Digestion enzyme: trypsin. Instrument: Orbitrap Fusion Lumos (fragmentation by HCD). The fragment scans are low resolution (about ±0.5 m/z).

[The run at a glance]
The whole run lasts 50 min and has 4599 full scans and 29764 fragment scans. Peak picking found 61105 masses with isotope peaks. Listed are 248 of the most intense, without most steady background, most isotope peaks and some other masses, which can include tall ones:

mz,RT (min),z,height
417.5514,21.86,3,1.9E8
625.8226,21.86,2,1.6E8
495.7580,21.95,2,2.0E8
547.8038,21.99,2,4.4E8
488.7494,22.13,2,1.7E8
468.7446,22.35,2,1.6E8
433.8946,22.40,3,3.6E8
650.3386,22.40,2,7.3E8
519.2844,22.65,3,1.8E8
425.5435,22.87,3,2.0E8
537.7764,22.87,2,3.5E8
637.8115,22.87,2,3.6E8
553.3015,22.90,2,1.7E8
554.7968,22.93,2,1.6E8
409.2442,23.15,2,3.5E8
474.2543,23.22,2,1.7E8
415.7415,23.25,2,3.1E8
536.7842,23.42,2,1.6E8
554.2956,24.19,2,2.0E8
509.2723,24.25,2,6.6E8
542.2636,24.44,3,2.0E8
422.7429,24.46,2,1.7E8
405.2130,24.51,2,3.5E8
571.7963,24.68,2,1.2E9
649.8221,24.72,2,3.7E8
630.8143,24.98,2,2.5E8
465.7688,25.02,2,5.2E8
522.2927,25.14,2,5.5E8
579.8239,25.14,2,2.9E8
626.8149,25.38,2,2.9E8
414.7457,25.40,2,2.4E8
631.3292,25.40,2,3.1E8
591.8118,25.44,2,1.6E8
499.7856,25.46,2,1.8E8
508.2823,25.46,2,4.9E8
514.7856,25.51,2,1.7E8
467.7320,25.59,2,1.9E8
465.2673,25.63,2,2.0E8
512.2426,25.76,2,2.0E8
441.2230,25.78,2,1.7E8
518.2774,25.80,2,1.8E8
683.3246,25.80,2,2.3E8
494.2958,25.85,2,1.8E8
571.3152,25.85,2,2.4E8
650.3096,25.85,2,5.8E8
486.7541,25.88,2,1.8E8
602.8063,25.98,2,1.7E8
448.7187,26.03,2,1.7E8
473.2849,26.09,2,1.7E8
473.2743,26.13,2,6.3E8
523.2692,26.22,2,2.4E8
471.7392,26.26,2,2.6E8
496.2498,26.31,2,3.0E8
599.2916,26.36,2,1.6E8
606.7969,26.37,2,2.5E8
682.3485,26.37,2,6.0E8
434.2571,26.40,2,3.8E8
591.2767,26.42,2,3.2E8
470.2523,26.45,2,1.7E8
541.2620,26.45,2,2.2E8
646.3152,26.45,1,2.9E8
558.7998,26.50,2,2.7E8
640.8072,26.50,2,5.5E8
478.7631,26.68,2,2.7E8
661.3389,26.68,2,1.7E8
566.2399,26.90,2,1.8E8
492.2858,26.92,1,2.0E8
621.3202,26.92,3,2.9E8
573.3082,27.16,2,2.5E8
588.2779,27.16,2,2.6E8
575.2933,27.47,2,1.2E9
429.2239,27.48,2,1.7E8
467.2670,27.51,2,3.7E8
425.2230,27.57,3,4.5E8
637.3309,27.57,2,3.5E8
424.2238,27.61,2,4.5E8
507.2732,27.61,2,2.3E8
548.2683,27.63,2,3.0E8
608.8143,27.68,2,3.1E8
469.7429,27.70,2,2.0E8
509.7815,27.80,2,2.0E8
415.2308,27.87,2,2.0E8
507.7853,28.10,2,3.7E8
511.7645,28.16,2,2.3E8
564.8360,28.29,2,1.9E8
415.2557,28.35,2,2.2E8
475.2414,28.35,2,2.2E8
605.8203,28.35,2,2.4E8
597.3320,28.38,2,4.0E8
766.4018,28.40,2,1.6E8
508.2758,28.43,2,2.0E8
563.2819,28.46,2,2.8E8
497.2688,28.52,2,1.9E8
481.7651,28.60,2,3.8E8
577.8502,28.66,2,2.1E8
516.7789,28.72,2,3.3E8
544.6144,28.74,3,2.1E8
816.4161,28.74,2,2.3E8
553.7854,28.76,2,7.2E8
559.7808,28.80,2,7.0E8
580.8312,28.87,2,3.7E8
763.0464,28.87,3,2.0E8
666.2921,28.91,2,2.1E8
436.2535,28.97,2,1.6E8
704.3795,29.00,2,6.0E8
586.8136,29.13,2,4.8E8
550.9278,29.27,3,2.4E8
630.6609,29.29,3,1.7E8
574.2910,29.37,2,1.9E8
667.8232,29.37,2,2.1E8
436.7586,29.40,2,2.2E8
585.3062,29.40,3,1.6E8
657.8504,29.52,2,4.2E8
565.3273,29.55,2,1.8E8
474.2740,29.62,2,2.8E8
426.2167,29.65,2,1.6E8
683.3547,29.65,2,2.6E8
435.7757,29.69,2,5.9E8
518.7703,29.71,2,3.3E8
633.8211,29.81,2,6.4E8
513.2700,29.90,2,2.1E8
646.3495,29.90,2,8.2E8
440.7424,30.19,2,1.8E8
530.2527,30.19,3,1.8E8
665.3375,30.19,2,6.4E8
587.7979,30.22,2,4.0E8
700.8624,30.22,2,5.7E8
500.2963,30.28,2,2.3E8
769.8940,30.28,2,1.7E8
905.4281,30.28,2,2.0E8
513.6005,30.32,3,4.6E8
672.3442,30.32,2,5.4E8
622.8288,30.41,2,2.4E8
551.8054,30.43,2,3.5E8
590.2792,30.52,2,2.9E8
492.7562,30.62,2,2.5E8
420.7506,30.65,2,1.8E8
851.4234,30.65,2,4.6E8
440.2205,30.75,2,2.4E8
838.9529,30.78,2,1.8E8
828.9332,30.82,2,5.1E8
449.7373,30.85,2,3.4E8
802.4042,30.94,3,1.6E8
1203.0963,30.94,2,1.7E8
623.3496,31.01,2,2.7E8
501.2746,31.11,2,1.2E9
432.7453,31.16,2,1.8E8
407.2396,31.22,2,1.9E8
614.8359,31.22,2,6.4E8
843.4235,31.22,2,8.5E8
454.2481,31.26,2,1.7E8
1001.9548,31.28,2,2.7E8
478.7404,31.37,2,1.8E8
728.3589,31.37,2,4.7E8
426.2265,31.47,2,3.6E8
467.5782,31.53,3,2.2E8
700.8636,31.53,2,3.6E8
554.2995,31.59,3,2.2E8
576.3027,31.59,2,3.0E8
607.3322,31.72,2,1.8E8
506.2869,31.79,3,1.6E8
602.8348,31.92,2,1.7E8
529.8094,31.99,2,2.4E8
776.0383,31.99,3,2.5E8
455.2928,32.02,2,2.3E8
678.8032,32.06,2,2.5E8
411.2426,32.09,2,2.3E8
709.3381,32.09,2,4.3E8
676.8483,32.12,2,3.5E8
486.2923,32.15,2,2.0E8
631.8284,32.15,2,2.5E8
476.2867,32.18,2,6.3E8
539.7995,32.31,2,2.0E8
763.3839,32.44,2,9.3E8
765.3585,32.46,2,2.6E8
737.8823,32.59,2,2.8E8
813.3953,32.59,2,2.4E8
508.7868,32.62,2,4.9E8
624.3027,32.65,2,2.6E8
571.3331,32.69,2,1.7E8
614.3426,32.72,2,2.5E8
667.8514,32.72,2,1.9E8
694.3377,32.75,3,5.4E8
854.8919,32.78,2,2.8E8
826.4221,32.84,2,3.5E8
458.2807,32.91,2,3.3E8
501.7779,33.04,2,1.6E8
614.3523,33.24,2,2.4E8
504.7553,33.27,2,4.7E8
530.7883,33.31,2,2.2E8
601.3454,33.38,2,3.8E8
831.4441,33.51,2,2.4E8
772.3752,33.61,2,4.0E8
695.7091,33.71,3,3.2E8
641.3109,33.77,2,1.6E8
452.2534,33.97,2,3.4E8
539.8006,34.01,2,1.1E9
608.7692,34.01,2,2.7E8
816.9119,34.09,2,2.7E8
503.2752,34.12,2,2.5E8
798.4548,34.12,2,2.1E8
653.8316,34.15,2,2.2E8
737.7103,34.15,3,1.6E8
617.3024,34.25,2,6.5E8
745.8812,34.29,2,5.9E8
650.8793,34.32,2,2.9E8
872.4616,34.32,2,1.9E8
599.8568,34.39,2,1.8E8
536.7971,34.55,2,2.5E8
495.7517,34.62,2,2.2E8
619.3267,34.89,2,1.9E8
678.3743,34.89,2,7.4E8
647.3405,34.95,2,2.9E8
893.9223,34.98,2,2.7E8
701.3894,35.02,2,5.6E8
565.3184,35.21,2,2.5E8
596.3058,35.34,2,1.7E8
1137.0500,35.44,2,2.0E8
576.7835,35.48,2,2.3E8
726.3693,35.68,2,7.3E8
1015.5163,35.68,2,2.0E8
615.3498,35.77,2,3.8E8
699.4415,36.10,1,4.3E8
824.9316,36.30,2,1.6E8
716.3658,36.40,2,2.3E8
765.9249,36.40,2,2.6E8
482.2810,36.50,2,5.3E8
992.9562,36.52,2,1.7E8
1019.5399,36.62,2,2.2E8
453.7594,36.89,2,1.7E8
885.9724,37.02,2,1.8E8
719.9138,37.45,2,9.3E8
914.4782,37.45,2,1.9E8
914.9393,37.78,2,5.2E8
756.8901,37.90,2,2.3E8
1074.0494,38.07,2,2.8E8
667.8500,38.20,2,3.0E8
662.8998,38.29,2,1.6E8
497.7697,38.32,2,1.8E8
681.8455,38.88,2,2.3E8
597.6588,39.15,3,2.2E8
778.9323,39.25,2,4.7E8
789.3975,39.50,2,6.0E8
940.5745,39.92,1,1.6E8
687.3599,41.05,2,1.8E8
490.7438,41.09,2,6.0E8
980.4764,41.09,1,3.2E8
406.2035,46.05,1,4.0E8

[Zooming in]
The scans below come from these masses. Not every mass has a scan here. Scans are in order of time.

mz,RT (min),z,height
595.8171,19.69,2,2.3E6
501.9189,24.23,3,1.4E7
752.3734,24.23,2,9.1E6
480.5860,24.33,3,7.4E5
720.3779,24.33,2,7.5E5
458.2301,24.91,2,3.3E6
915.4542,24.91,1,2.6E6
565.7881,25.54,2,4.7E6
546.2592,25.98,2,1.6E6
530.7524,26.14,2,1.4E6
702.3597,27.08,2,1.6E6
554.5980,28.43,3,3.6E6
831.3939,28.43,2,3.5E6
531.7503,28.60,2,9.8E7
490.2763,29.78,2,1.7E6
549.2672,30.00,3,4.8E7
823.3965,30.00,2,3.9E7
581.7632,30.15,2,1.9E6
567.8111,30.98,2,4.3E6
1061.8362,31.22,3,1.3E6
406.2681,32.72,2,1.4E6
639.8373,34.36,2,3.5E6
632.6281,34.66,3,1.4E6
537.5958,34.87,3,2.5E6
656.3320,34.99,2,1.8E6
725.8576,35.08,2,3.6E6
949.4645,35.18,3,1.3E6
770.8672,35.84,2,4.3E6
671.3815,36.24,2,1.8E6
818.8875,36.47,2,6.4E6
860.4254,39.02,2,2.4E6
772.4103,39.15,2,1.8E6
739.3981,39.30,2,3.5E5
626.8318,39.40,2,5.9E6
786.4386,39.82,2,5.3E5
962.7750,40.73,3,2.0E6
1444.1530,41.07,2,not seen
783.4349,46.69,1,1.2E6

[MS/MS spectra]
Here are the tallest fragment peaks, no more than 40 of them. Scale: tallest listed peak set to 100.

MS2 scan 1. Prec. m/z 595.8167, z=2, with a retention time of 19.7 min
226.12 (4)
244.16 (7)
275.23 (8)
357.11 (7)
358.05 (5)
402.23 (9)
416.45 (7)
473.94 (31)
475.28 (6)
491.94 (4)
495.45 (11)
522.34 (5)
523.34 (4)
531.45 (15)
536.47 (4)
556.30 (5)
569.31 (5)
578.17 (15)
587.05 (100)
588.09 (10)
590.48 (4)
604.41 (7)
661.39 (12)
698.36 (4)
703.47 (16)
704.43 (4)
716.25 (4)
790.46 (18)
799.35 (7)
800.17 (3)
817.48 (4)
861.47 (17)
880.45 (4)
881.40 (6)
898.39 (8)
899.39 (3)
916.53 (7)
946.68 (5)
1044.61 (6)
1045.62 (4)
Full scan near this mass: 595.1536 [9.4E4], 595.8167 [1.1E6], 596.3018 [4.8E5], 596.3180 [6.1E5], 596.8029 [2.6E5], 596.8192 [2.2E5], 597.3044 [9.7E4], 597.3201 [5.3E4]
Peptide candidates:
* EDDKVETVKK (0.99)
Peak labels: 275.23 y2; 475.28 y4; 604.41 y5; 703.47 y6; 416.45 y7++; 946.68 y8; 473.94 y8++; 531.45 y9++; 716.25 b6; 817.48 b7; 916.53 b8; 569.31 b5-H2O; 698.36 b6-H2O; 799.35 b7-H2O; 898.39 b8-H2O; 587.05 p-H2O++; 704.43 y6 isotope; 800.17 b7-H2O isotope

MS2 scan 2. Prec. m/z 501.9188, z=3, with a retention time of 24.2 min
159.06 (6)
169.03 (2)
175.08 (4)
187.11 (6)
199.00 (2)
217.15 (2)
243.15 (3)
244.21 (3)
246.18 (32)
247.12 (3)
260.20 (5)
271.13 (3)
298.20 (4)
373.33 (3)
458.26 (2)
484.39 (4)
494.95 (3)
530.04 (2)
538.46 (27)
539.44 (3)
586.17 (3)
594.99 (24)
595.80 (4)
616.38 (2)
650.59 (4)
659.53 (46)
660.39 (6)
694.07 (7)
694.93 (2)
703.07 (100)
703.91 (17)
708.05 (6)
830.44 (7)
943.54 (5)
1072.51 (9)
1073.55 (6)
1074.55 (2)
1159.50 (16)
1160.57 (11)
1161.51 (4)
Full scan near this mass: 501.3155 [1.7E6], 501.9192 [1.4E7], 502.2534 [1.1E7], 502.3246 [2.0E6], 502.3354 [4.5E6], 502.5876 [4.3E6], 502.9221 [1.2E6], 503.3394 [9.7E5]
Peptide candidates:
* VSEISQDRVEDAR (0.99)
Peak labels: 175.08 y1; 246.18 y2; 373.33 y6++; 494.95 y8++; 538.46 y9++; 594.99 y10++; 659.53 y11++; 703.07 y12++; 187.11 b2; 169.03 b2-H2O; 298.20 b3-H2O; 159.06 a2

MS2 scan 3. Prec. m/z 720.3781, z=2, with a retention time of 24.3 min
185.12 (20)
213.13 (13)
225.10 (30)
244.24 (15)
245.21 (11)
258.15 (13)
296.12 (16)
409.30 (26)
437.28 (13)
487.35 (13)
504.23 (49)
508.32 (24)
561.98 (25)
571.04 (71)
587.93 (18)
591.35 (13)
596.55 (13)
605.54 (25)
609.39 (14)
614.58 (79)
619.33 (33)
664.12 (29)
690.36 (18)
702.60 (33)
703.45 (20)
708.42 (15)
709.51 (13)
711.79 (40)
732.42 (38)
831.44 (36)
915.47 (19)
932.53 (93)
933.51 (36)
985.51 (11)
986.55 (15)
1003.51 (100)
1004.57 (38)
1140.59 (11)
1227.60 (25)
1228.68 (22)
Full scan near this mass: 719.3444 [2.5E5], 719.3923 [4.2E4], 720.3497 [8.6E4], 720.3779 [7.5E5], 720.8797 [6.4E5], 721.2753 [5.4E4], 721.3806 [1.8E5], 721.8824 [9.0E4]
Peptide candidates:
* LVSHATVIDNNEK (0.99)
Peak labels: 504.23 y4; 619.33 y5; 732.42 y6; 831.44 y7; 932.53 y8; 1003.51 y9; 1140.59 y10; 571.04 y10++; 1227.60 y11; 614.58 y11++; 664.12 y12++; 213.13 b2; 437.28 b4; 508.32 b5; 609.39 b6; 708.42 b7; 258.15 y2-H2O; 915.47 y8-NH3; 985.51 y9-H2O; 986.55 y9-NH3; 561.98 y10-H2O++; 605.54 y11-H2O++; 591.35 b6-H2O; 690.36 b7-H2O; 185.12 a2; 409.30 a4; 711.79 p-H2O++; 933.51 y8 isotope; 1004.57 y9 isotope; 1228.68 y11 isotope

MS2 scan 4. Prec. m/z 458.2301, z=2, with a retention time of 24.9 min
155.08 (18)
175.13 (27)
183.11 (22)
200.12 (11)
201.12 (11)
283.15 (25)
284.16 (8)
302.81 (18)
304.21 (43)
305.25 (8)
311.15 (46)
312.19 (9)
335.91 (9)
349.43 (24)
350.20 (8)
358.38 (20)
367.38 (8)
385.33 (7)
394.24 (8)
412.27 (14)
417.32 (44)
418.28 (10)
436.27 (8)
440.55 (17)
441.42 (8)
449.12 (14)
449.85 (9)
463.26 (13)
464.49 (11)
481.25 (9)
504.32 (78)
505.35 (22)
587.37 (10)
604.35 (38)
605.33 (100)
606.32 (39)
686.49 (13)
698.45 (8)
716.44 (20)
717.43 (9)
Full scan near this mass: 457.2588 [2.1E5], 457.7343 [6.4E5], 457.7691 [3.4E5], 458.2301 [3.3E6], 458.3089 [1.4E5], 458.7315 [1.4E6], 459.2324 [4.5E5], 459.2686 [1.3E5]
Peptide candidates:
* (-17.03)-QAQTSIER (0.99)
Peak labels: 175.13 y1; 304.21 y2; 417.32 y3; 504.32 y4; 605.33 y5; 367.38 y6++; 183.11 b2; 311.15 b3; 412.27 b4; 587.37 y5-H2O; 716.44 y6-NH3; 394.24 b4-H2O; 481.25 b5-H2O; 155.08 a2; 283.15 a3; 449.12 p-H2O++; 418.28 y3 isotope; 505.35 y4 isotope; 606.32 y5 isotope; 717.43 y6-NH3 isotope

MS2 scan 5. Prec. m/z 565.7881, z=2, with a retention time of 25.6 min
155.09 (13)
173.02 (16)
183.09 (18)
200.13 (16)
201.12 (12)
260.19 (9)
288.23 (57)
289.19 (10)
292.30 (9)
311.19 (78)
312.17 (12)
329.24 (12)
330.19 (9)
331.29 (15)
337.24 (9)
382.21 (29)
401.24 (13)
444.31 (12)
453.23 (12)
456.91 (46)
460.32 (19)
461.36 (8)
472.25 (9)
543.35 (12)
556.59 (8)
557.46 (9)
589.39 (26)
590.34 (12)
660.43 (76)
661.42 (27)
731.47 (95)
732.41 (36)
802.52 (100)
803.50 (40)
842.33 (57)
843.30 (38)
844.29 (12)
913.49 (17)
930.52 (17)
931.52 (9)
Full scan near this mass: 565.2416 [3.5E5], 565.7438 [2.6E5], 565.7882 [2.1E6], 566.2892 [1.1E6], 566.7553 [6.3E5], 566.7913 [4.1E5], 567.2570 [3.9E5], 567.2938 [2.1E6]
Peptide candidates:
* EAQAAAEEALK (0.99)
Peak labels: 260.19 y2; 331.29 y3; 460.32 y4; 589.39 y5; 660.43 y6; 731.47 y7; 802.52 y8; 930.52 y9; 201.12 b2; 329.24 b3; 913.49 y9-NH3; 456.91 y9-H2O++; 183.09 b2-H2O; 311.19 b3-H2O; 382.21 b4-H2O; 453.23 b5-H2O; 173.02 a2; 590.34 y5 isotope; 661.42 y6 isotope; 732.41 y7 isotope; 803.50 y8 isotope; 931.52 y9 isotope

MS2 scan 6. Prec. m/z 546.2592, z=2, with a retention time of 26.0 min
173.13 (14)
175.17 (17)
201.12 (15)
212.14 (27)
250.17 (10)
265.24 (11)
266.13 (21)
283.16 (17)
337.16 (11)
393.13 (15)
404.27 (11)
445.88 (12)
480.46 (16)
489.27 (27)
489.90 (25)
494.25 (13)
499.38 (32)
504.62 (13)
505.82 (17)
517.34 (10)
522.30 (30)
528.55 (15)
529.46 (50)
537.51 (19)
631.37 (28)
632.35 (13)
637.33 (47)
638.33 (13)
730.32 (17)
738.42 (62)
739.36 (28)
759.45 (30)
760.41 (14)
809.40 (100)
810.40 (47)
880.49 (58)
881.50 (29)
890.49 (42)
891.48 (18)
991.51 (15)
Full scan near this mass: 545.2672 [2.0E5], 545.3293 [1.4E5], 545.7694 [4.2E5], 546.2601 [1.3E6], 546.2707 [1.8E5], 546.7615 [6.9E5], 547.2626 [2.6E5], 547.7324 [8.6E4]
Peptide candidates:
* NPAATDEAFR (0.99)
Peak labels: 175.17 y1; 393.13 y3; 522.30 y4; 637.33 y5; 738.42 y6; 809.40 y7; 880.49 y8; 489.27 y9++; 212.14 b2; 283.16 b3; 480.46 y9-H2O++; 265.24 b3-H2O; 266.13 b3-NH3; 337.16 b4-NH3; 537.51 p-H2O++; 638.33 y5 isotope; 739.36 y6 isotope; 810.40 y7 isotope; 881.50 y8 isotope

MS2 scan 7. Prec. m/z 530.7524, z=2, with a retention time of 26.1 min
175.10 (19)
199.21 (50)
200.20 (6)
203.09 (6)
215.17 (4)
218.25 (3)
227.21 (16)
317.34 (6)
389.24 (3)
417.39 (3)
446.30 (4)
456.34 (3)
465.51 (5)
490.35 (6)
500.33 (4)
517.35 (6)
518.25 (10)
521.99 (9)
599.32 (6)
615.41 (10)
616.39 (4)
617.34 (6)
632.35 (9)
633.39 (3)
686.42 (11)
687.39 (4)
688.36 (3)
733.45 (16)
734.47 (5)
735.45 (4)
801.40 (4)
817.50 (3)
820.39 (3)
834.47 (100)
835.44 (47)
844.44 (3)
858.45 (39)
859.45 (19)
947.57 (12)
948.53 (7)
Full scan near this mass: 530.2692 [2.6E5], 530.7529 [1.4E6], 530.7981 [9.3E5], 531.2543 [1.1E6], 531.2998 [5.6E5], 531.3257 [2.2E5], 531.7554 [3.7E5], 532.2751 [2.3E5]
Peptide candidates:
* AMGDAPEEIK (0.99)
Peak labels: 389.24 y3; 518.25 y4; 615.41 y5; 686.42 y6; 858.45 y8; 203.09 b2; 446.30 b5; 500.33 y4-H2O; 175.10 a2; 521.99 p-H2O++; 616.39 y5 isotope; 687.39 y6 isotope; 859.45 y8 isotope

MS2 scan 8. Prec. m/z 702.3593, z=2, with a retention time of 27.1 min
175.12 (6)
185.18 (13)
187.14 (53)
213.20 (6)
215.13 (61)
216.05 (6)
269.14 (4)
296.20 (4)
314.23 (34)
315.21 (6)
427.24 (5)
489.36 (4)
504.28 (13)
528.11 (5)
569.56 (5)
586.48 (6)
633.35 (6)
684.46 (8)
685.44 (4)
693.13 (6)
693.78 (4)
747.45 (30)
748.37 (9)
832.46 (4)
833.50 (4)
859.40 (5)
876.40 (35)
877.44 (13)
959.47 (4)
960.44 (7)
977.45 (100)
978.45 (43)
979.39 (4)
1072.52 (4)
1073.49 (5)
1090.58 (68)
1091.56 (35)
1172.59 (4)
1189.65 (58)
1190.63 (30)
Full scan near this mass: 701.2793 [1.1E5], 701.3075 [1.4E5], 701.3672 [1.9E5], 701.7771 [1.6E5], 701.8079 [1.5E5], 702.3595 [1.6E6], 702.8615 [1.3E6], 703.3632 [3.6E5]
Peptide candidates:
* TIVITENESNQR (0.99)
Peak labels: 175.12 y1; 504.28 y4; 633.35 y5; 747.45 y6; 876.40 y7; 977.45 y8; 489.36 y8++; 1090.58 y9; 1189.65 y10; 215.13 b2; 314.23 b3; 427.24 b4; 859.40 y7-NH3; 959.47 y8-H2O; 960.44 y8-NH3; 1072.52 y9-H2O; 1172.59 y10-NH3; 586.48 y10-H2O++; 296.20 b3-H2O; 187.14 a2; 748.37 y6 isotope; 877.44 y7 isotope; 978.45 y8 isotope; 1091.56 y9 isotope; 1190.63 y10 isotope

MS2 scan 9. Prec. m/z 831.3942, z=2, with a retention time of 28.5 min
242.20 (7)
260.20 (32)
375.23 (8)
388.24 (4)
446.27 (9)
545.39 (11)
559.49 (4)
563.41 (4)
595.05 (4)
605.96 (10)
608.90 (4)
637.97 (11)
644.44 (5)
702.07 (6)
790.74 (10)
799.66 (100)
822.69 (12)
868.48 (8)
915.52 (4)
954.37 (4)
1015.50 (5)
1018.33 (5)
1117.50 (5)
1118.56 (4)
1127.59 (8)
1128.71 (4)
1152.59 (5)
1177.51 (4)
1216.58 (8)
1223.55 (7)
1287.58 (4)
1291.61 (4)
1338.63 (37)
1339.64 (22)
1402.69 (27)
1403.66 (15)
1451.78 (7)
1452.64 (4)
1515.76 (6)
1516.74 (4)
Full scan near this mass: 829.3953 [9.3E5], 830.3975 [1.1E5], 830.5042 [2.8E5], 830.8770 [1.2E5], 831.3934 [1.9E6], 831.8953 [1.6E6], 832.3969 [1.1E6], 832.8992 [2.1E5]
Peptide candidates:
* GSQDM(+15.99)PDRDVVADLK (0.99)
Peak labels: 260.20 y2; 375.23 y3; 446.27 y4; 545.39 y5; 644.44 y6; 915.52 y8; 1127.59 y10; 637.97 y11++; 388.24 b4; 1018.33 b9; 1117.50 b10; 1216.58 b11; 608.90 b11++; 1287.58 b12; 1402.69 b13; 1515.76 b14; 242.20 y2-H2O; 822.69 p-H2O++; 1118.56 b10 isotope; 1128.71 y10 isotope; 1403.66 b13 isotope; 1516.74 b14 isotope

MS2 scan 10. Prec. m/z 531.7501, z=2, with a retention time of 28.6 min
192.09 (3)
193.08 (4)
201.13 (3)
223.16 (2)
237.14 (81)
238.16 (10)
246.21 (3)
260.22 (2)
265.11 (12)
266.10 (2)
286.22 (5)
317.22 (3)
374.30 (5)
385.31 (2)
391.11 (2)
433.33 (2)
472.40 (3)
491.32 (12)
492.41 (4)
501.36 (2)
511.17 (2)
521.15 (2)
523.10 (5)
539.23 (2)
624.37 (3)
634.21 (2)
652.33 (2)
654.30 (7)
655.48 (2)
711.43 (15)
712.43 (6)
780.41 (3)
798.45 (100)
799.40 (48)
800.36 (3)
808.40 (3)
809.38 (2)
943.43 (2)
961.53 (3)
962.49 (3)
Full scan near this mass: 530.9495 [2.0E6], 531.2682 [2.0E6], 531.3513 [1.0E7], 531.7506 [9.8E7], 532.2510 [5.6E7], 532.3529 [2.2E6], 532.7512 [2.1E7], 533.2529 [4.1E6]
Peptide candidates: unidentified

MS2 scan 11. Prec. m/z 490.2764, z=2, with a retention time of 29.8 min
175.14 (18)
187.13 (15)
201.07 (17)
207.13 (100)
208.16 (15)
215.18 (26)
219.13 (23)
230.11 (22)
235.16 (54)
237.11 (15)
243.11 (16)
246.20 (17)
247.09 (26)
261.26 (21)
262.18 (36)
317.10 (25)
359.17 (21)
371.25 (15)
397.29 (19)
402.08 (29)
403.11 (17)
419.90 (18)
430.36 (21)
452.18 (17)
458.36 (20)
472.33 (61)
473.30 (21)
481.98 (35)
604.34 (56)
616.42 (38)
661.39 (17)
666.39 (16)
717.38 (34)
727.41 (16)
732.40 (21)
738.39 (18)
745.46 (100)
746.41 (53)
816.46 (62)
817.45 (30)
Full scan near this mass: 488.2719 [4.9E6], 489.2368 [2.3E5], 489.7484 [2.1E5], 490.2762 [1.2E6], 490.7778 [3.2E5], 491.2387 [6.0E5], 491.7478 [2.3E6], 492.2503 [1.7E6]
Peptide candidates:
* YAESVLAVK (0.90)
Peak labels: 246.20 y2; 317.10 y3; 430.36 y4; 616.42 y6; 745.46 y7; 816.46 y8; 235.16 b2; 727.41 y7-H2O; 207.13 a2; 746.41 y7 isotope; 817.45 y8 isotope

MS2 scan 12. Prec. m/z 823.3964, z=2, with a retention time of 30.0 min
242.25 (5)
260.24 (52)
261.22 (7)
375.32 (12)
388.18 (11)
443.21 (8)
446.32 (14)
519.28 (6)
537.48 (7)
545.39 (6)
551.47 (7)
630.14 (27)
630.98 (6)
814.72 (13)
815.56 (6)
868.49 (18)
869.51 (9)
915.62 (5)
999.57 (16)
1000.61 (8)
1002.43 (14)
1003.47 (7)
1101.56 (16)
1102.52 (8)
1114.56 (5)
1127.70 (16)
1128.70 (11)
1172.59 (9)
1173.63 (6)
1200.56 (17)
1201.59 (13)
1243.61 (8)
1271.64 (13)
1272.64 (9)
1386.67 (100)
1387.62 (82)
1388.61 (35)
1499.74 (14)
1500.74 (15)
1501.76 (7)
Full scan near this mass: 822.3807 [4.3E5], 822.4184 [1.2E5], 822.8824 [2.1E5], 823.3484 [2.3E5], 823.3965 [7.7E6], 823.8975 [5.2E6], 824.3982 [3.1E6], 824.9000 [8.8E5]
Relative to scan 9, this peptide measures about 16.00 Da lighter. Recurring here: that scan's b4, y2, y3, y4, y5, y8 and y10. Moved by the same mass: scan 9's b9 to 1002.43, b10 to 1101.56, b11 to 1200.56, b12 to 1271.64, b13 to 1386.67.
Peptide candidates:
* GSQDMPDRDVVADLK (0.99)
Peak labels: 260.24 y2; 375.32 y3; 446.32 y4; 545.39 y5; 915.62 y8; 1127.70 y10; 630.14 y11++; 388.18 b4; 519.28 b5; 1002.43 b9; 1101.56 b10; 551.47 b10++; 1200.56 b11; 1271.64 b12; 1386.67 b13; 1499.74 b14; 242.25 y2-H2O; 1172.59 a11; 1243.61 a12; 814.72 p-H2O++; 1003.47 b9 isotope; 1102.52 b10 isotope; 1128.70 y10 isotope; 1201.59 b11 isotope; 1272.64 b12 isotope; 1387.62 b13 isotope; 1500.74 b14 isotope

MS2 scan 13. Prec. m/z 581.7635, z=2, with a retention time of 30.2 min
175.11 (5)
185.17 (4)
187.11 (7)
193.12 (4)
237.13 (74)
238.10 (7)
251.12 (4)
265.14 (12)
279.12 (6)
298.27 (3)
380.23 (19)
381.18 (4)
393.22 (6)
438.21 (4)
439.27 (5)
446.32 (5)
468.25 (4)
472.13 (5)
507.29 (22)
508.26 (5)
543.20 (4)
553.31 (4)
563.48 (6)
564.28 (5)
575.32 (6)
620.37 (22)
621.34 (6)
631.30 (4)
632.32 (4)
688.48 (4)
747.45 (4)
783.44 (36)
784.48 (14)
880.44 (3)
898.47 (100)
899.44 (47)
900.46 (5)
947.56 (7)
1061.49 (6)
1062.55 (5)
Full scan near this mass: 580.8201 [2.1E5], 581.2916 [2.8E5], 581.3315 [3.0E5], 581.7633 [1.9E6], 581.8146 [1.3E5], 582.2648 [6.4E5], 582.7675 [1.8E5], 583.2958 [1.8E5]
Peptide candidates:
* TYDYINSMR (0.99)
Peak labels: 175.11 y1; 393.22 y3; 507.29 y4; 620.37 y5; 783.44 y6; 898.47 y7; 1061.49 y8; 265.14 b2; 380.23 b3; 543.20 b4; 880.44 y7-H2O; 237.13 a2; 381.18 b3 isotope; 508.26 y4 isotope; 621.34 y5 isotope; 784.48 y6 isotope; 899.44 y7 isotope; 1062.55 y8 isotope

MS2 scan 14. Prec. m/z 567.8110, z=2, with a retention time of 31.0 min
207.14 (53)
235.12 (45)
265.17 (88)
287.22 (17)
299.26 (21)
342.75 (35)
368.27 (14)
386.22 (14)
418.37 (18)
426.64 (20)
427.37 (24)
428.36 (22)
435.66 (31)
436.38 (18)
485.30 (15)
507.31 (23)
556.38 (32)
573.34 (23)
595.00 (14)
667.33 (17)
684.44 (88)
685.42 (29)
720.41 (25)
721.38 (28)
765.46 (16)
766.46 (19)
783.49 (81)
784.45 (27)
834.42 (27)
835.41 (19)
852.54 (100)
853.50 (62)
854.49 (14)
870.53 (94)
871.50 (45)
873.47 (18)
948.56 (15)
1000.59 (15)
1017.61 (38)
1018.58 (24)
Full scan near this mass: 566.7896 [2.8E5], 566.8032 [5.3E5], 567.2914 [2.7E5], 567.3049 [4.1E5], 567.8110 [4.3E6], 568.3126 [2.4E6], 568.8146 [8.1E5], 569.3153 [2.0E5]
Peptide candidates:
* KAVEQQVSFV (0.99)
Peak labels: 265.17 y2; 299.26 b3; 556.38 b5; 684.44 b6; 342.75 b6++; 783.49 b7; 870.53 b8; 1017.61 b9; 667.33 b6-NH3; 765.46 b7-H2O; 766.46 b7-NH3; 852.54 b8-H2O; 1000.59 b9-NH3; 685.42 b6 isotope; 784.45 b7 isotope; 853.50 b8-H2O isotope; 871.50 b8 isotope; 1018.58 b9 isotope

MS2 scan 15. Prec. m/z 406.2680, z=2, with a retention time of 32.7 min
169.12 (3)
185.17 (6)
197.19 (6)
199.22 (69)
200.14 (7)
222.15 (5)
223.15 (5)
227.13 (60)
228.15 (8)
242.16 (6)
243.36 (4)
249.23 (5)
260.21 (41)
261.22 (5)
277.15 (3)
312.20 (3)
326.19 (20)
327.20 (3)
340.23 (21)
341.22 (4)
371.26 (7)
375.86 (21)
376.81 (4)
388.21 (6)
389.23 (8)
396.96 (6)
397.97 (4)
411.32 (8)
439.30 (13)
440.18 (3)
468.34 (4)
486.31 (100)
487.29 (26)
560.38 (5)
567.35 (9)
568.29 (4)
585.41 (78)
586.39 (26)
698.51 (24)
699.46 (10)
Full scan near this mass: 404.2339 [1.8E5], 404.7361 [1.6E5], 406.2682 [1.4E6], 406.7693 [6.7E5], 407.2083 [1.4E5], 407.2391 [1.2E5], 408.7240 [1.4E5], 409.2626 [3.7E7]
Peptide candidates:
* IIVPEIK (0.99)
Peak labels: 260.21 y2; 389.23 y3; 486.31 y4; 585.41 y5; 698.51 y6; 227.13 b2; 326.19 b3; 242.16 y2-H2O; 371.26 y3-H2O; 468.34 y4-H2O; 567.35 y5-H2O; 199.22 a2; 487.29 y4 isotope; 586.39 y5 isotope; 699.46 y6 isotope

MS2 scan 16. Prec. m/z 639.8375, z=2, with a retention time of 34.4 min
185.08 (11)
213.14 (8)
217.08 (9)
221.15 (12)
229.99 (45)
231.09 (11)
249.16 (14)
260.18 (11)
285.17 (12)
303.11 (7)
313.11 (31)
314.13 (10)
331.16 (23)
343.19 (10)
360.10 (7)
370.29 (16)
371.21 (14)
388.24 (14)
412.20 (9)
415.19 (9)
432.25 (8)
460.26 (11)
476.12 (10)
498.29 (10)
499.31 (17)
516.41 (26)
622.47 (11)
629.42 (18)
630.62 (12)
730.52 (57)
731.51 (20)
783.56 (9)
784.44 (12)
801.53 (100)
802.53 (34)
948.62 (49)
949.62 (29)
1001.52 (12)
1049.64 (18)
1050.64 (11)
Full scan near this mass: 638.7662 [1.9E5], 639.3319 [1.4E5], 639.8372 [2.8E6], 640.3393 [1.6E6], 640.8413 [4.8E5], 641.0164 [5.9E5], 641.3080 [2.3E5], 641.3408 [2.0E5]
Peptide candidates:
* DNTFATLQQLK (0.99)
Peak labels: 260.18 y2; 388.24 y3; 516.41 y4; 629.42 y5; 730.52 y6; 801.53 y7; 948.62 y8; 1049.64 y9; 229.99 b2; 331.16 b3; 370.29 y3-H2O; 498.29 y4-H2O; 499.31 y4-NH3; 213.14 b2-NH3; 313.11 b3-H2O; 460.26 b4-H2O; 1001.52 b9-H2O; 303.11 a3; 731.51 y6 isotope; 802.53 y7 isotope; 949.62 y8 isotope; 1050.64 y9 isotope

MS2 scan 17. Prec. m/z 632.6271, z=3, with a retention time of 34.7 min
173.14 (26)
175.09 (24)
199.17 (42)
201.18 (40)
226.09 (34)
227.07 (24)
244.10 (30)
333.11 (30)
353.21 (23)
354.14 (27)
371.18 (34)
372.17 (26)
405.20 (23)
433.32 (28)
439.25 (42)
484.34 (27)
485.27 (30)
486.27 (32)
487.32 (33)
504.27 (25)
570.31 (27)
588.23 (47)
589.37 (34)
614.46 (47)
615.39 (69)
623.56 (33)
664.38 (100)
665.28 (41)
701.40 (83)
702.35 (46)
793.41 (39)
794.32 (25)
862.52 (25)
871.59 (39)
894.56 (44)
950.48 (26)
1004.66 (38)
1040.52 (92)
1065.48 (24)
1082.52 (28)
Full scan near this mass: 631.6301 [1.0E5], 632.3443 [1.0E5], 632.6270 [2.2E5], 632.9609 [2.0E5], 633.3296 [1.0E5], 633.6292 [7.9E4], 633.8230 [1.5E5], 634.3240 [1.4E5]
Peptide candidates:
* MHDFGIIGMTEPQYEK (0.99)
Peak labels: 439.25 y3; 664.38 y5; 793.41 y6; 894.56 y7; 1082.52 y9; 588.23 b5; 701.40 b6; 871.59 b8; 504.27 y8-H2O++; 1065.48 y9-NH3; 570.31 b5-H2O; 665.28 y5 isotope; 702.35 b6 isotope; 794.32 y6 isotope

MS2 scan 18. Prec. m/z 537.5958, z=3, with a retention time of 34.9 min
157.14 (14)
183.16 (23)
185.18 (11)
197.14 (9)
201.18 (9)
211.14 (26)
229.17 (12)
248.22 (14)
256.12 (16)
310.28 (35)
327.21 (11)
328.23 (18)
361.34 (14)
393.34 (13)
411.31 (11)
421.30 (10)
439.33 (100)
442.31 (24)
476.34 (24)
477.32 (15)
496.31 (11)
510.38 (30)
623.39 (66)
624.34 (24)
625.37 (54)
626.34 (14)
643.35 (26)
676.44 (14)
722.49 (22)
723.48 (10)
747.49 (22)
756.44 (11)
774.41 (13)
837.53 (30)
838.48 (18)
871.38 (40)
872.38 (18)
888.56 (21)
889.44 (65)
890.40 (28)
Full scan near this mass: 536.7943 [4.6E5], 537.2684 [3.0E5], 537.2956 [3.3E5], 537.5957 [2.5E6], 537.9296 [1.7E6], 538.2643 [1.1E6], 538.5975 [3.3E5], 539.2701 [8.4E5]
Peptide candidates:
* EVREEMDVFDLTK (0.99)
Peak labels: 248.22 y2; 361.34 y3; 476.34 y4; 623.39 y5; 722.49 y6; 837.53 y7; 229.17 b2; 643.35 b5; 774.41 b6; 889.44 b7; 211.14 b2-H2O; 496.31 b4-H2O; 625.37 b5-H2O; 756.44 b6-H2O; 871.38 b7-H2O; 201.18 a2; 624.34 y5 isotope; 723.48 y6 isotope; 838.48 y7 isotope; 872.38 b7-H2O isotope; 890.40 b7 isotope

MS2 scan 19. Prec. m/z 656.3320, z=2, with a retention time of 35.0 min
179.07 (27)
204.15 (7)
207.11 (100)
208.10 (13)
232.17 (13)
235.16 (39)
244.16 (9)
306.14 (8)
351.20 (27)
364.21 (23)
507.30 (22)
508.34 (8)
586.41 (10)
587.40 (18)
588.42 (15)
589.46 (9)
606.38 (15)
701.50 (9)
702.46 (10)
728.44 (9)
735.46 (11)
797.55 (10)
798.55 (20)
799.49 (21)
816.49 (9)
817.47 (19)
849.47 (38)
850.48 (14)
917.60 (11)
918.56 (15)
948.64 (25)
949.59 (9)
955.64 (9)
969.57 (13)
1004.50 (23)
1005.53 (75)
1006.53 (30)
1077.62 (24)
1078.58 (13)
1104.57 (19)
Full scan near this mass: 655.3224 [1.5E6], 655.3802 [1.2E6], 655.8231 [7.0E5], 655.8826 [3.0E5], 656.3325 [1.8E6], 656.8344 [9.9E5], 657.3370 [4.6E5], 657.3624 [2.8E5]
Peptide candidates:
* SFEVNEVGVFGK (0.99)
Peak labels: 204.15 y2; 351.20 y3; 507.30 y5; 606.38 y6; 735.46 y7; 849.47 y8; 948.64 y9; 1077.62 y10; 235.16 b2; 364.21 b3; 207.11 a2; 508.34 y5 isotope; 850.48 y8 isotope; 949.59 y9 isotope; 1078.58 y10 isotope

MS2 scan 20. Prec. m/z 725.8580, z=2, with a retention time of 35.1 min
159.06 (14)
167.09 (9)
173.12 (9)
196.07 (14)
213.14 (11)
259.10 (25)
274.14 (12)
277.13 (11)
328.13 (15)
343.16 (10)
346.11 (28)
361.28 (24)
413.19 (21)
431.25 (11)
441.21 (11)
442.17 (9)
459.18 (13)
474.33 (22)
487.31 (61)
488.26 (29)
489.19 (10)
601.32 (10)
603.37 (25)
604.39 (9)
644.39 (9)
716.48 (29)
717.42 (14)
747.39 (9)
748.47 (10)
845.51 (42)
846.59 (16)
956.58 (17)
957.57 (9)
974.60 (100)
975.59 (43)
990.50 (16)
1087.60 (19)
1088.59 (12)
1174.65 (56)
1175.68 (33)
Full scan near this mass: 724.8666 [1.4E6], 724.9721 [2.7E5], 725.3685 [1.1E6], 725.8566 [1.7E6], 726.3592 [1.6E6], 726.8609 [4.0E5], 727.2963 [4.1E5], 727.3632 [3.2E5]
Peptide candidates:
* EM(+15.99)SIEELELSVR (0.99)
Peak labels: 274.14 y2; 361.28 y3; 474.33 y4; 603.37 y5; 716.48 y6; 845.51 y7; 974.60 y8; 1087.60 y9; 1174.65 y10; 277.13 b2; 343.16 y3-H2O; 956.58 y8-H2O; 259.10 b2-H2O; 346.11 b3-H2O; 459.18 b4-H2O; 604.39 y5 isotope; 717.42 y6 isotope; 846.59 y7 isotope; 957.57 y8-H2O isotope; 975.59 y8 isotope; 1088.59 y9 isotope; 1175.68 y10 isotope

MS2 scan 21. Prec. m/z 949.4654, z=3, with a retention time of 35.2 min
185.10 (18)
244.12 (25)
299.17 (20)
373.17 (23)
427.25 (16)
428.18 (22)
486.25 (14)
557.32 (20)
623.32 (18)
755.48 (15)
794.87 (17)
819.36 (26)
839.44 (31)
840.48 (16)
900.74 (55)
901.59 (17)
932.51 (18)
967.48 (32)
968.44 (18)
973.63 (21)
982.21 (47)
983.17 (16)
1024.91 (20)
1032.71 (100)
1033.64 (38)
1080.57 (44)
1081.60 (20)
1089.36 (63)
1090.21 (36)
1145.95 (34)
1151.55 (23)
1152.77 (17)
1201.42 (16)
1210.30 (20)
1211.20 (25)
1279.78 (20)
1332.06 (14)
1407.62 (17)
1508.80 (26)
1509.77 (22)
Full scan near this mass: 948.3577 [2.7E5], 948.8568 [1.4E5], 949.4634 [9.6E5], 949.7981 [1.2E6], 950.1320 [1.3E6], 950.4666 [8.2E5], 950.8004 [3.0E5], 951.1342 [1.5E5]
Peptide candidates:
* LANEELLTYYQTQQALKTDDETMK (0.99)
Peak labels: 623.32 y5; 839.44 y7; 967.48 y8; 1080.57 y9; 1151.55 y10; 1279.78 y11; 1407.62 y12; 1508.80 y13; 819.36 y14++; 900.74 y15++; 982.21 y16++; 1032.71 y17++; 1089.36 y18++; 1145.95 y19++; 1210.30 y20++; 1332.06 y22++; 185.10 b2; 299.17 b3; 428.18 b4; 557.32 b5; 840.48 y7 isotope; 968.44 y8 isotope; 1081.60 y9 isotope; 1509.77 y13 isotope

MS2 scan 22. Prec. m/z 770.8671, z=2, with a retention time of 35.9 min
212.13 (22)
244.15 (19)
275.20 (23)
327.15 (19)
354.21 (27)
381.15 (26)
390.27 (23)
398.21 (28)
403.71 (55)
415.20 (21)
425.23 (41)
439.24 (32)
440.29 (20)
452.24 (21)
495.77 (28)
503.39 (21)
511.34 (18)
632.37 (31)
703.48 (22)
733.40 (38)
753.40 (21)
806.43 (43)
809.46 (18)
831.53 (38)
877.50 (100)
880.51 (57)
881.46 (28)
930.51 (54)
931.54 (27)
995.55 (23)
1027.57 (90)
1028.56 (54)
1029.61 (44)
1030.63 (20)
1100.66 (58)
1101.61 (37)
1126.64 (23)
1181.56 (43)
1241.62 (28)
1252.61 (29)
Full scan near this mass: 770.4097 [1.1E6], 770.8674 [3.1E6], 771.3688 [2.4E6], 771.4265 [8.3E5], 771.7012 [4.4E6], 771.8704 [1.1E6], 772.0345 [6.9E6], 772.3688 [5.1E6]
Peptide candidates:
* GNQDVFFTELDQK (0.99)
Peak labels: 275.20 y2; 390.27 y3; 503.39 y4; 632.37 y5; 733.40 y6; 880.51 y7; 1027.57 y8; 1126.64 y9; 1241.62 y10; 415.20 b4; 398.21 b4-NH3; 881.46 y7 isotope; 1028.56 y8 isotope

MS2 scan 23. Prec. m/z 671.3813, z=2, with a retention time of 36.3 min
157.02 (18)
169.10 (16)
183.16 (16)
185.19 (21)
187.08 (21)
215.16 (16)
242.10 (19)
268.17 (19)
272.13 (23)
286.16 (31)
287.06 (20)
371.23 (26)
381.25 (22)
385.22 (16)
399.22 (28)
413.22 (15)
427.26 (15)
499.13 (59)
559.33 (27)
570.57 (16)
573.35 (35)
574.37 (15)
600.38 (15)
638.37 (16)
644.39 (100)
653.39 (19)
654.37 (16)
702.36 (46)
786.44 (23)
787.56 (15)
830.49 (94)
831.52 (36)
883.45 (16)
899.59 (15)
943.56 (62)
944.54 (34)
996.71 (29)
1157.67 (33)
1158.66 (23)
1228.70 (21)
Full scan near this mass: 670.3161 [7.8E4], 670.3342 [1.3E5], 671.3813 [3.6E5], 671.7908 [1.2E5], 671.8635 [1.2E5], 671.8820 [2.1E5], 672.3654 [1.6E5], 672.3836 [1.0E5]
Peptide candidates:
* IATLIQEGMLPR (0.99)
Peak labels: 272.13 y2; 385.22 y3; 573.35 y5; 702.36 y6; 830.49 y7; 943.56 y8; 1157.67 y10; 1228.70 y11; 185.19 b2; 286.16 b3; 399.22 b4; 570.57 y10-H2O++; 268.17 b3-H2O; 381.25 b4-H2O; 371.23 a4; 157.02 a2 or y1-H2O; 574.37 y5 isotope; 831.52 y7 isotope; 944.54 y8 isotope; 1158.66 y10 isotope

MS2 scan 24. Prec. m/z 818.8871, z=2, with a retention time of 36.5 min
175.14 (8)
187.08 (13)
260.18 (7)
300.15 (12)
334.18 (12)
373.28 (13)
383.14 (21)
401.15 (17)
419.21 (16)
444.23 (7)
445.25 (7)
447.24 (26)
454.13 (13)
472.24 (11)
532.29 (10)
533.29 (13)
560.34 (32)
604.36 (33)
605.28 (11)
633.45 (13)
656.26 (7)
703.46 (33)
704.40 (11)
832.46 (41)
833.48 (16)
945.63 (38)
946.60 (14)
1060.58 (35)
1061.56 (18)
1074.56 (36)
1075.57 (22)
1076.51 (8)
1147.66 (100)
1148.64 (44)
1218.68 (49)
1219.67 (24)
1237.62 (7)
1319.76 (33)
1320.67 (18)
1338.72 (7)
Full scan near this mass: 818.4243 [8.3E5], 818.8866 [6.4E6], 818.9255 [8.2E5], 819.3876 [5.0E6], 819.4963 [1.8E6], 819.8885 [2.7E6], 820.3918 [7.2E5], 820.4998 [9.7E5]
Peptide candidates:
* EGMTASDLEVANMIR (0.99)
Peak labels: 175.14 y1; 533.29 y4; 604.36 y5; 703.46 y6; 832.46 y7; 945.63 y8; 1060.58 y9; 1147.66 y10; 1218.68 y11; 1319.76 y12; 187.08 b2; 300.15 b3-H2O; 401.15 b4-H2O; 472.24 b5-H2O; 419.21 b4 or y3; 605.28 y5 isotope; 704.40 y6 isotope; 833.48 y7 isotope; 946.60 y8 isotope; 1061.56 y9 isotope; 1148.64 y10 isotope; 1219.67 y11 isotope; 1320.67 y12 isotope

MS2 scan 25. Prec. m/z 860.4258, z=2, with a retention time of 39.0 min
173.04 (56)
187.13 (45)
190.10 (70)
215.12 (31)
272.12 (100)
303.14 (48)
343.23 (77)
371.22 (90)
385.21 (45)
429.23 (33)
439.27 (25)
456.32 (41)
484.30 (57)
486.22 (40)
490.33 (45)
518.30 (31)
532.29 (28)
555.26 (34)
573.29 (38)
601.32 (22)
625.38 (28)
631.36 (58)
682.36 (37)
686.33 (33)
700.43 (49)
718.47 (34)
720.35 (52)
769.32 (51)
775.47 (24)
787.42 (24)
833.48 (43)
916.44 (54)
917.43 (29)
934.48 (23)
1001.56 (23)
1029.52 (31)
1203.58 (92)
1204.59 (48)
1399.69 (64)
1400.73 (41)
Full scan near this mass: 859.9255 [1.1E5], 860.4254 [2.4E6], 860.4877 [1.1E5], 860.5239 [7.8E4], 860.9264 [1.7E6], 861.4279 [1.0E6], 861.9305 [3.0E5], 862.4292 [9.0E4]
Peptide candidates:
* VGDVIFSGPESDITIGN (0.99)
Peak labels: 190.10 y2; 303.14 y3; 272.12 b3; 371.22 b4; 484.30 b5; 631.36 b6; 718.47 b7; 775.47 b8; 1001.56 b10; 1203.58 b12; 700.43 b7-H2O; 1399.69 b14-H2O; 343.23 a4; 456.32 a5; 1204.59 b12 isotope; 1400.73 b14-H2O isotope

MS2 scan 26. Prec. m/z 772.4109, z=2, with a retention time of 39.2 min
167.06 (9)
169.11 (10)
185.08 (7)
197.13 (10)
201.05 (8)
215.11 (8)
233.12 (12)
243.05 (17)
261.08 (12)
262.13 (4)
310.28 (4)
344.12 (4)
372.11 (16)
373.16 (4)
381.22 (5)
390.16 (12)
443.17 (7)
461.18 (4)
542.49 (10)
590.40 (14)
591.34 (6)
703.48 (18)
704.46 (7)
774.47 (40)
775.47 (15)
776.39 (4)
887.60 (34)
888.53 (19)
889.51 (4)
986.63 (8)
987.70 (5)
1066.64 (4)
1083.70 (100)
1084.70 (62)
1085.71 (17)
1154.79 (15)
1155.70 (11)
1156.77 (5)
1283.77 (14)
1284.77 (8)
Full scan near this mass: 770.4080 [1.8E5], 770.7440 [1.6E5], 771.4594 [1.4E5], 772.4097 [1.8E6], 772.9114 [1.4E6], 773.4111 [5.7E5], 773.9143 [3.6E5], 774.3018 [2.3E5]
Peptide candidates:
* EMEAPVIALSQLSR (0.99)
Peak labels: 590.40 y5; 703.48 y6; 774.47 y7; 887.60 y8; 986.63 y9; 1083.70 y10; 542.49 y10++; 1154.79 y11; 1283.77 y12; 261.08 b2; 390.16 b3; 461.18 b4; 1066.64 y10-NH3; 243.05 b2-H2O; 372.11 b3-H2O; 443.17 b4-H2O; 233.12 a2; 591.34 y5 isotope; 704.46 y6 isotope; 775.47 y7 isotope; 888.53 y8 isotope; 987.70 y9 isotope; 1084.70 y10 isotope; 1155.70 y11 isotope; 1284.77 y12 isotope

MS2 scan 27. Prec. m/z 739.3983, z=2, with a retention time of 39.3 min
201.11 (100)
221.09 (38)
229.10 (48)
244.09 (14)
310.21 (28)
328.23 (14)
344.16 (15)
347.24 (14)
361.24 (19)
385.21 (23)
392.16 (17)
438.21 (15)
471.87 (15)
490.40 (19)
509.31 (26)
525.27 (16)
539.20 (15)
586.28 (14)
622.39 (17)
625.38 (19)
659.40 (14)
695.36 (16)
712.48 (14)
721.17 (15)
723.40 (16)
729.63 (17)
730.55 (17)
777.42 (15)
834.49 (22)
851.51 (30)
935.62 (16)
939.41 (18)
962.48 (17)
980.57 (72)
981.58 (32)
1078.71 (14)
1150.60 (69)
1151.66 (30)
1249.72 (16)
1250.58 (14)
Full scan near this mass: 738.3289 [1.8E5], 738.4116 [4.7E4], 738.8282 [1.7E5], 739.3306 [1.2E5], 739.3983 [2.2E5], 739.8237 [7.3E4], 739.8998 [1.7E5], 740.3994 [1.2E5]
Peptide candidates:
* DLVGIEQTLAQYK (0.99)
Peak labels: 438.21 y3; 509.31 y4; 622.39 y5; 723.40 y6; 851.51 y7; 980.57 y8; 1150.60 y10; 1249.72 y11; 625.38 y11++; 229.10 b2; 328.23 b3; 385.21 b4; 834.49 y7-NH3; 962.48 y8-H2O; 201.11 a2; 310.21 y2 or b3-H2O; 981.58 y8 isotope; 1151.66 y10 isotope; 1250.58 y11 isotope

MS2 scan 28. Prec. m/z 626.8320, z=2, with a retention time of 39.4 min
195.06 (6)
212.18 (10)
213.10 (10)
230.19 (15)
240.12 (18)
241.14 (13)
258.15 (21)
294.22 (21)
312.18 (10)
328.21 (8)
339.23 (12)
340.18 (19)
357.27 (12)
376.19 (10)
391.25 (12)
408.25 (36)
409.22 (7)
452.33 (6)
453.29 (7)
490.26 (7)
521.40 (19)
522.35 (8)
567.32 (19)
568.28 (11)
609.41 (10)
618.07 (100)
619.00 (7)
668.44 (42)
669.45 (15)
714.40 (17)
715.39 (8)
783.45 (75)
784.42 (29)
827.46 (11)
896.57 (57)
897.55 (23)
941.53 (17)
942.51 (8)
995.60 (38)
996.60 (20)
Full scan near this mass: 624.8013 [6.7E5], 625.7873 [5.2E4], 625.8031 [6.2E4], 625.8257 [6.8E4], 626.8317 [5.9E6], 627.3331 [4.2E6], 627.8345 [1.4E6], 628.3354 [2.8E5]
Peptide candidates:
* QEVLDFINFK (0.99)
Peak labels: 294.22 y2; 408.25 y3; 521.40 y4; 668.44 y5; 783.45 y6; 896.57 y7; 995.60 y8; 258.15 b2; 357.27 b3; 391.25 y3-NH3; 240.12 b2-H2O; 339.23 b3-H2O; 340.18 b3-NH3; 452.33 b4-H2O; 453.29 b4-NH3; 567.32 b5-H2O; 714.40 b6-H2O; 827.46 b7-H2O; 941.53 b8-H2O; 230.19 a2; 618.07 p-H2O++; 409.22 y3 isotope; 522.35 y4 isotope; 669.45 y5 isotope; 784.42 y6 isotope; 897.55 y7 isotope; 996.60 y8 isotope

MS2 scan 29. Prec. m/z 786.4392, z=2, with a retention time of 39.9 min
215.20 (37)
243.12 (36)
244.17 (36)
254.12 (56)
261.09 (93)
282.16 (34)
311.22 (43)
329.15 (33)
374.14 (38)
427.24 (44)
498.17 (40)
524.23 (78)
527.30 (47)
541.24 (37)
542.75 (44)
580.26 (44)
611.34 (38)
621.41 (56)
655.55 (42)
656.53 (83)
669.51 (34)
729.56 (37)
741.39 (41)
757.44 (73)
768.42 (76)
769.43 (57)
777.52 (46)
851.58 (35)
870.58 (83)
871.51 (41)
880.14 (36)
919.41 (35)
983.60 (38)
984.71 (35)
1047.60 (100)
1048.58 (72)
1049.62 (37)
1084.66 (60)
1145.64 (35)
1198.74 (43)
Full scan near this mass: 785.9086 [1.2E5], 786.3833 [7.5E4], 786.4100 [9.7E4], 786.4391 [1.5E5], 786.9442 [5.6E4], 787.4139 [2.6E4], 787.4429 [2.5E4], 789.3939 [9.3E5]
Peptide candidates:
* MEINTILTPVLAEK (0.99)
Peak labels: 757.44 y7; 870.58 y8; 983.60 y9; 1084.66 y10; 542.75 y10++; 1198.74 y11; 261.09 b2; 374.14 b3; 243.12 b2-H2O; 656.53 y6 or y12++; 777.52 p-H2O++; 871.51 y8 isotope

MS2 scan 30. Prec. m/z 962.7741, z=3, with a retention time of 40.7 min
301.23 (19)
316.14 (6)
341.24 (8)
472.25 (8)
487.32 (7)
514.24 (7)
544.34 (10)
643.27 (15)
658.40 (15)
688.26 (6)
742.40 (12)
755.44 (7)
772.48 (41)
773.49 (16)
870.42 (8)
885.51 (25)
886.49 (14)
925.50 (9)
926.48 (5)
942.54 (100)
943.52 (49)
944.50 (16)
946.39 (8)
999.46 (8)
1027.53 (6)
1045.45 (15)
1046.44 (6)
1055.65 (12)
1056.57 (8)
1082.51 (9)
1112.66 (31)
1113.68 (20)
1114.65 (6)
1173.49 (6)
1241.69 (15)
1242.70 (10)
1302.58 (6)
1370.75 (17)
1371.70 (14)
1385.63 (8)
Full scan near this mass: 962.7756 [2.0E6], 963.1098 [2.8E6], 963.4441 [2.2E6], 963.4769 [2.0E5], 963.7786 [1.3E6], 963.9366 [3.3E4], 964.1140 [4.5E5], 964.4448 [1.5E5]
Peptide candidates:
* GDMPASEEEVQETIEEGIGINNGWGPK (0.99)
Peak labels: 301.23 y3; 487.32 y4; 544.34 y5; 658.40 y6; 772.48 y7; 885.51 y8; 942.54 y9; 1055.65 y10; 1112.66 y11; 1241.69 y12; 1370.75 y13; 742.40 y14++; 472.25 b5; 688.26 b7; 946.39 b9; 1045.45 b10; 1173.49 b11; 1302.58 b12; 755.44 y7-NH3; 925.50 y9-NH3; 1027.53 b10-H2O; 1385.63 b13-H2O; 773.49 y7 isotope; 886.49 y8 isotope; 926.48 y9-NH3 isotope; 943.52 y9 isotope; 1046.44 b10 isotope; 1056.57 y10 isotope; 1113.68 y11 isotope; 1242.70 y12 isotope; 1371.70 y13 isotope

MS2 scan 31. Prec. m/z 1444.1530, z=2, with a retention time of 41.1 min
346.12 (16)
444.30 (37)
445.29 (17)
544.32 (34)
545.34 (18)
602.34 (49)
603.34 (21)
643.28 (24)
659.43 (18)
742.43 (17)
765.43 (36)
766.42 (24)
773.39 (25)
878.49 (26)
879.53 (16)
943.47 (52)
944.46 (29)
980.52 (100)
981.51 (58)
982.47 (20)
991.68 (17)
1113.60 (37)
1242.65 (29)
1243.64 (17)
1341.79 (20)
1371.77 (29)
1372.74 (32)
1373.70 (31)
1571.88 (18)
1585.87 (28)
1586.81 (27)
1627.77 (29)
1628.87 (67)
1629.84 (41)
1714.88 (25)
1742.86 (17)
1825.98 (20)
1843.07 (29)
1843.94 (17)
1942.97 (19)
Peptide candidates:
* GDMPASEEEVQETIEEGIGINN(+0.98)GWGPK (0.85)
* anything else (0.15)
Peak labels: 544.32 y5; 659.43 y6; 773.39 y7; 943.47 y9; 1113.60 y11; 1242.65 y12; 1371.77 y13; 1585.87 y15; 1714.88 y16; 1843.07 y17; 1825.98 y17-NH3; 1627.77 b15-H2O; 444.30 a5; 944.46 y9 isotope; 1243.64 y12 isotope; 1586.81 y15 isotope; 1843.94 y17 isotope

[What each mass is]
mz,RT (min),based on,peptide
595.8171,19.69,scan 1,EDDKVETVKK
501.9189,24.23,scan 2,VSEISQDRVEDAR
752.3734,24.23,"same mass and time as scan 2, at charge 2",VSEISQDRVEDAR
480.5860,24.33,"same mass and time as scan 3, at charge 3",LVSHATVIDNNEK
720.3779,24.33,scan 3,LVSHATVIDNNEK
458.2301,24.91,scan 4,(-17.03)-QAQTSIER
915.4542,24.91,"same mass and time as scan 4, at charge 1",(-17.03)-QAQTSIER
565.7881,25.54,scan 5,EAQAAAEEALK
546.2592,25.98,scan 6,NPAATDEAFR
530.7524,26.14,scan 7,AMGDAPEEIK
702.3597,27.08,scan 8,TIVITENESNQR
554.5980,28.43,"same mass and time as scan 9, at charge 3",GSQDM(+15.99)PDRDVVADLK
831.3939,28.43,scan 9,GSQDM(+15.99)PDRDVVADLK
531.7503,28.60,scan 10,unassigned
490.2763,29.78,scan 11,YAESVLAVK
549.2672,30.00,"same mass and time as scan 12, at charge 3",GSQDMPDRDVVADLK
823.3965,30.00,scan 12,GSQDMPDRDVVADLK
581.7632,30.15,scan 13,TYDYINSMR
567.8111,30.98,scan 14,KAVEQQVSFV
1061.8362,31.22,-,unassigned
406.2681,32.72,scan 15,IIVPEIK
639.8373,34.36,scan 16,DNTFATLQQLK
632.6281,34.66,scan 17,MHDFGIIGMTEPQYEK
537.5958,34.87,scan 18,EVREEMDVFDLTK
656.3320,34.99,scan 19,SFEVNEVGVFGK
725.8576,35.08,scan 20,EM(+15.99)SIEELELSVR
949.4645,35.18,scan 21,LANEELLTYYQTQQALKTDDETMK
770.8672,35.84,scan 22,GNQDVFFTELDQK
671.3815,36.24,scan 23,IATLIQEGMLPR
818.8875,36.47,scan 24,EGMTASDLEVANMIR
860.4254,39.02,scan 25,VGDVIFSGPESDITIGN
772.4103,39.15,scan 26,EMEAPVIALSQLSR
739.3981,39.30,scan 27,DLVGIEQTLAQYK
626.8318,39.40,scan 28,QEVLDFINFK
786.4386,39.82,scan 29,MEINTILTPVLAEK
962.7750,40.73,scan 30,GDMPASEEEVQETIEEGIGINNGWGPK
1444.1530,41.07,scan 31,GDMPASEEEVQETIEEGIGINN(+0.98)GWGPK
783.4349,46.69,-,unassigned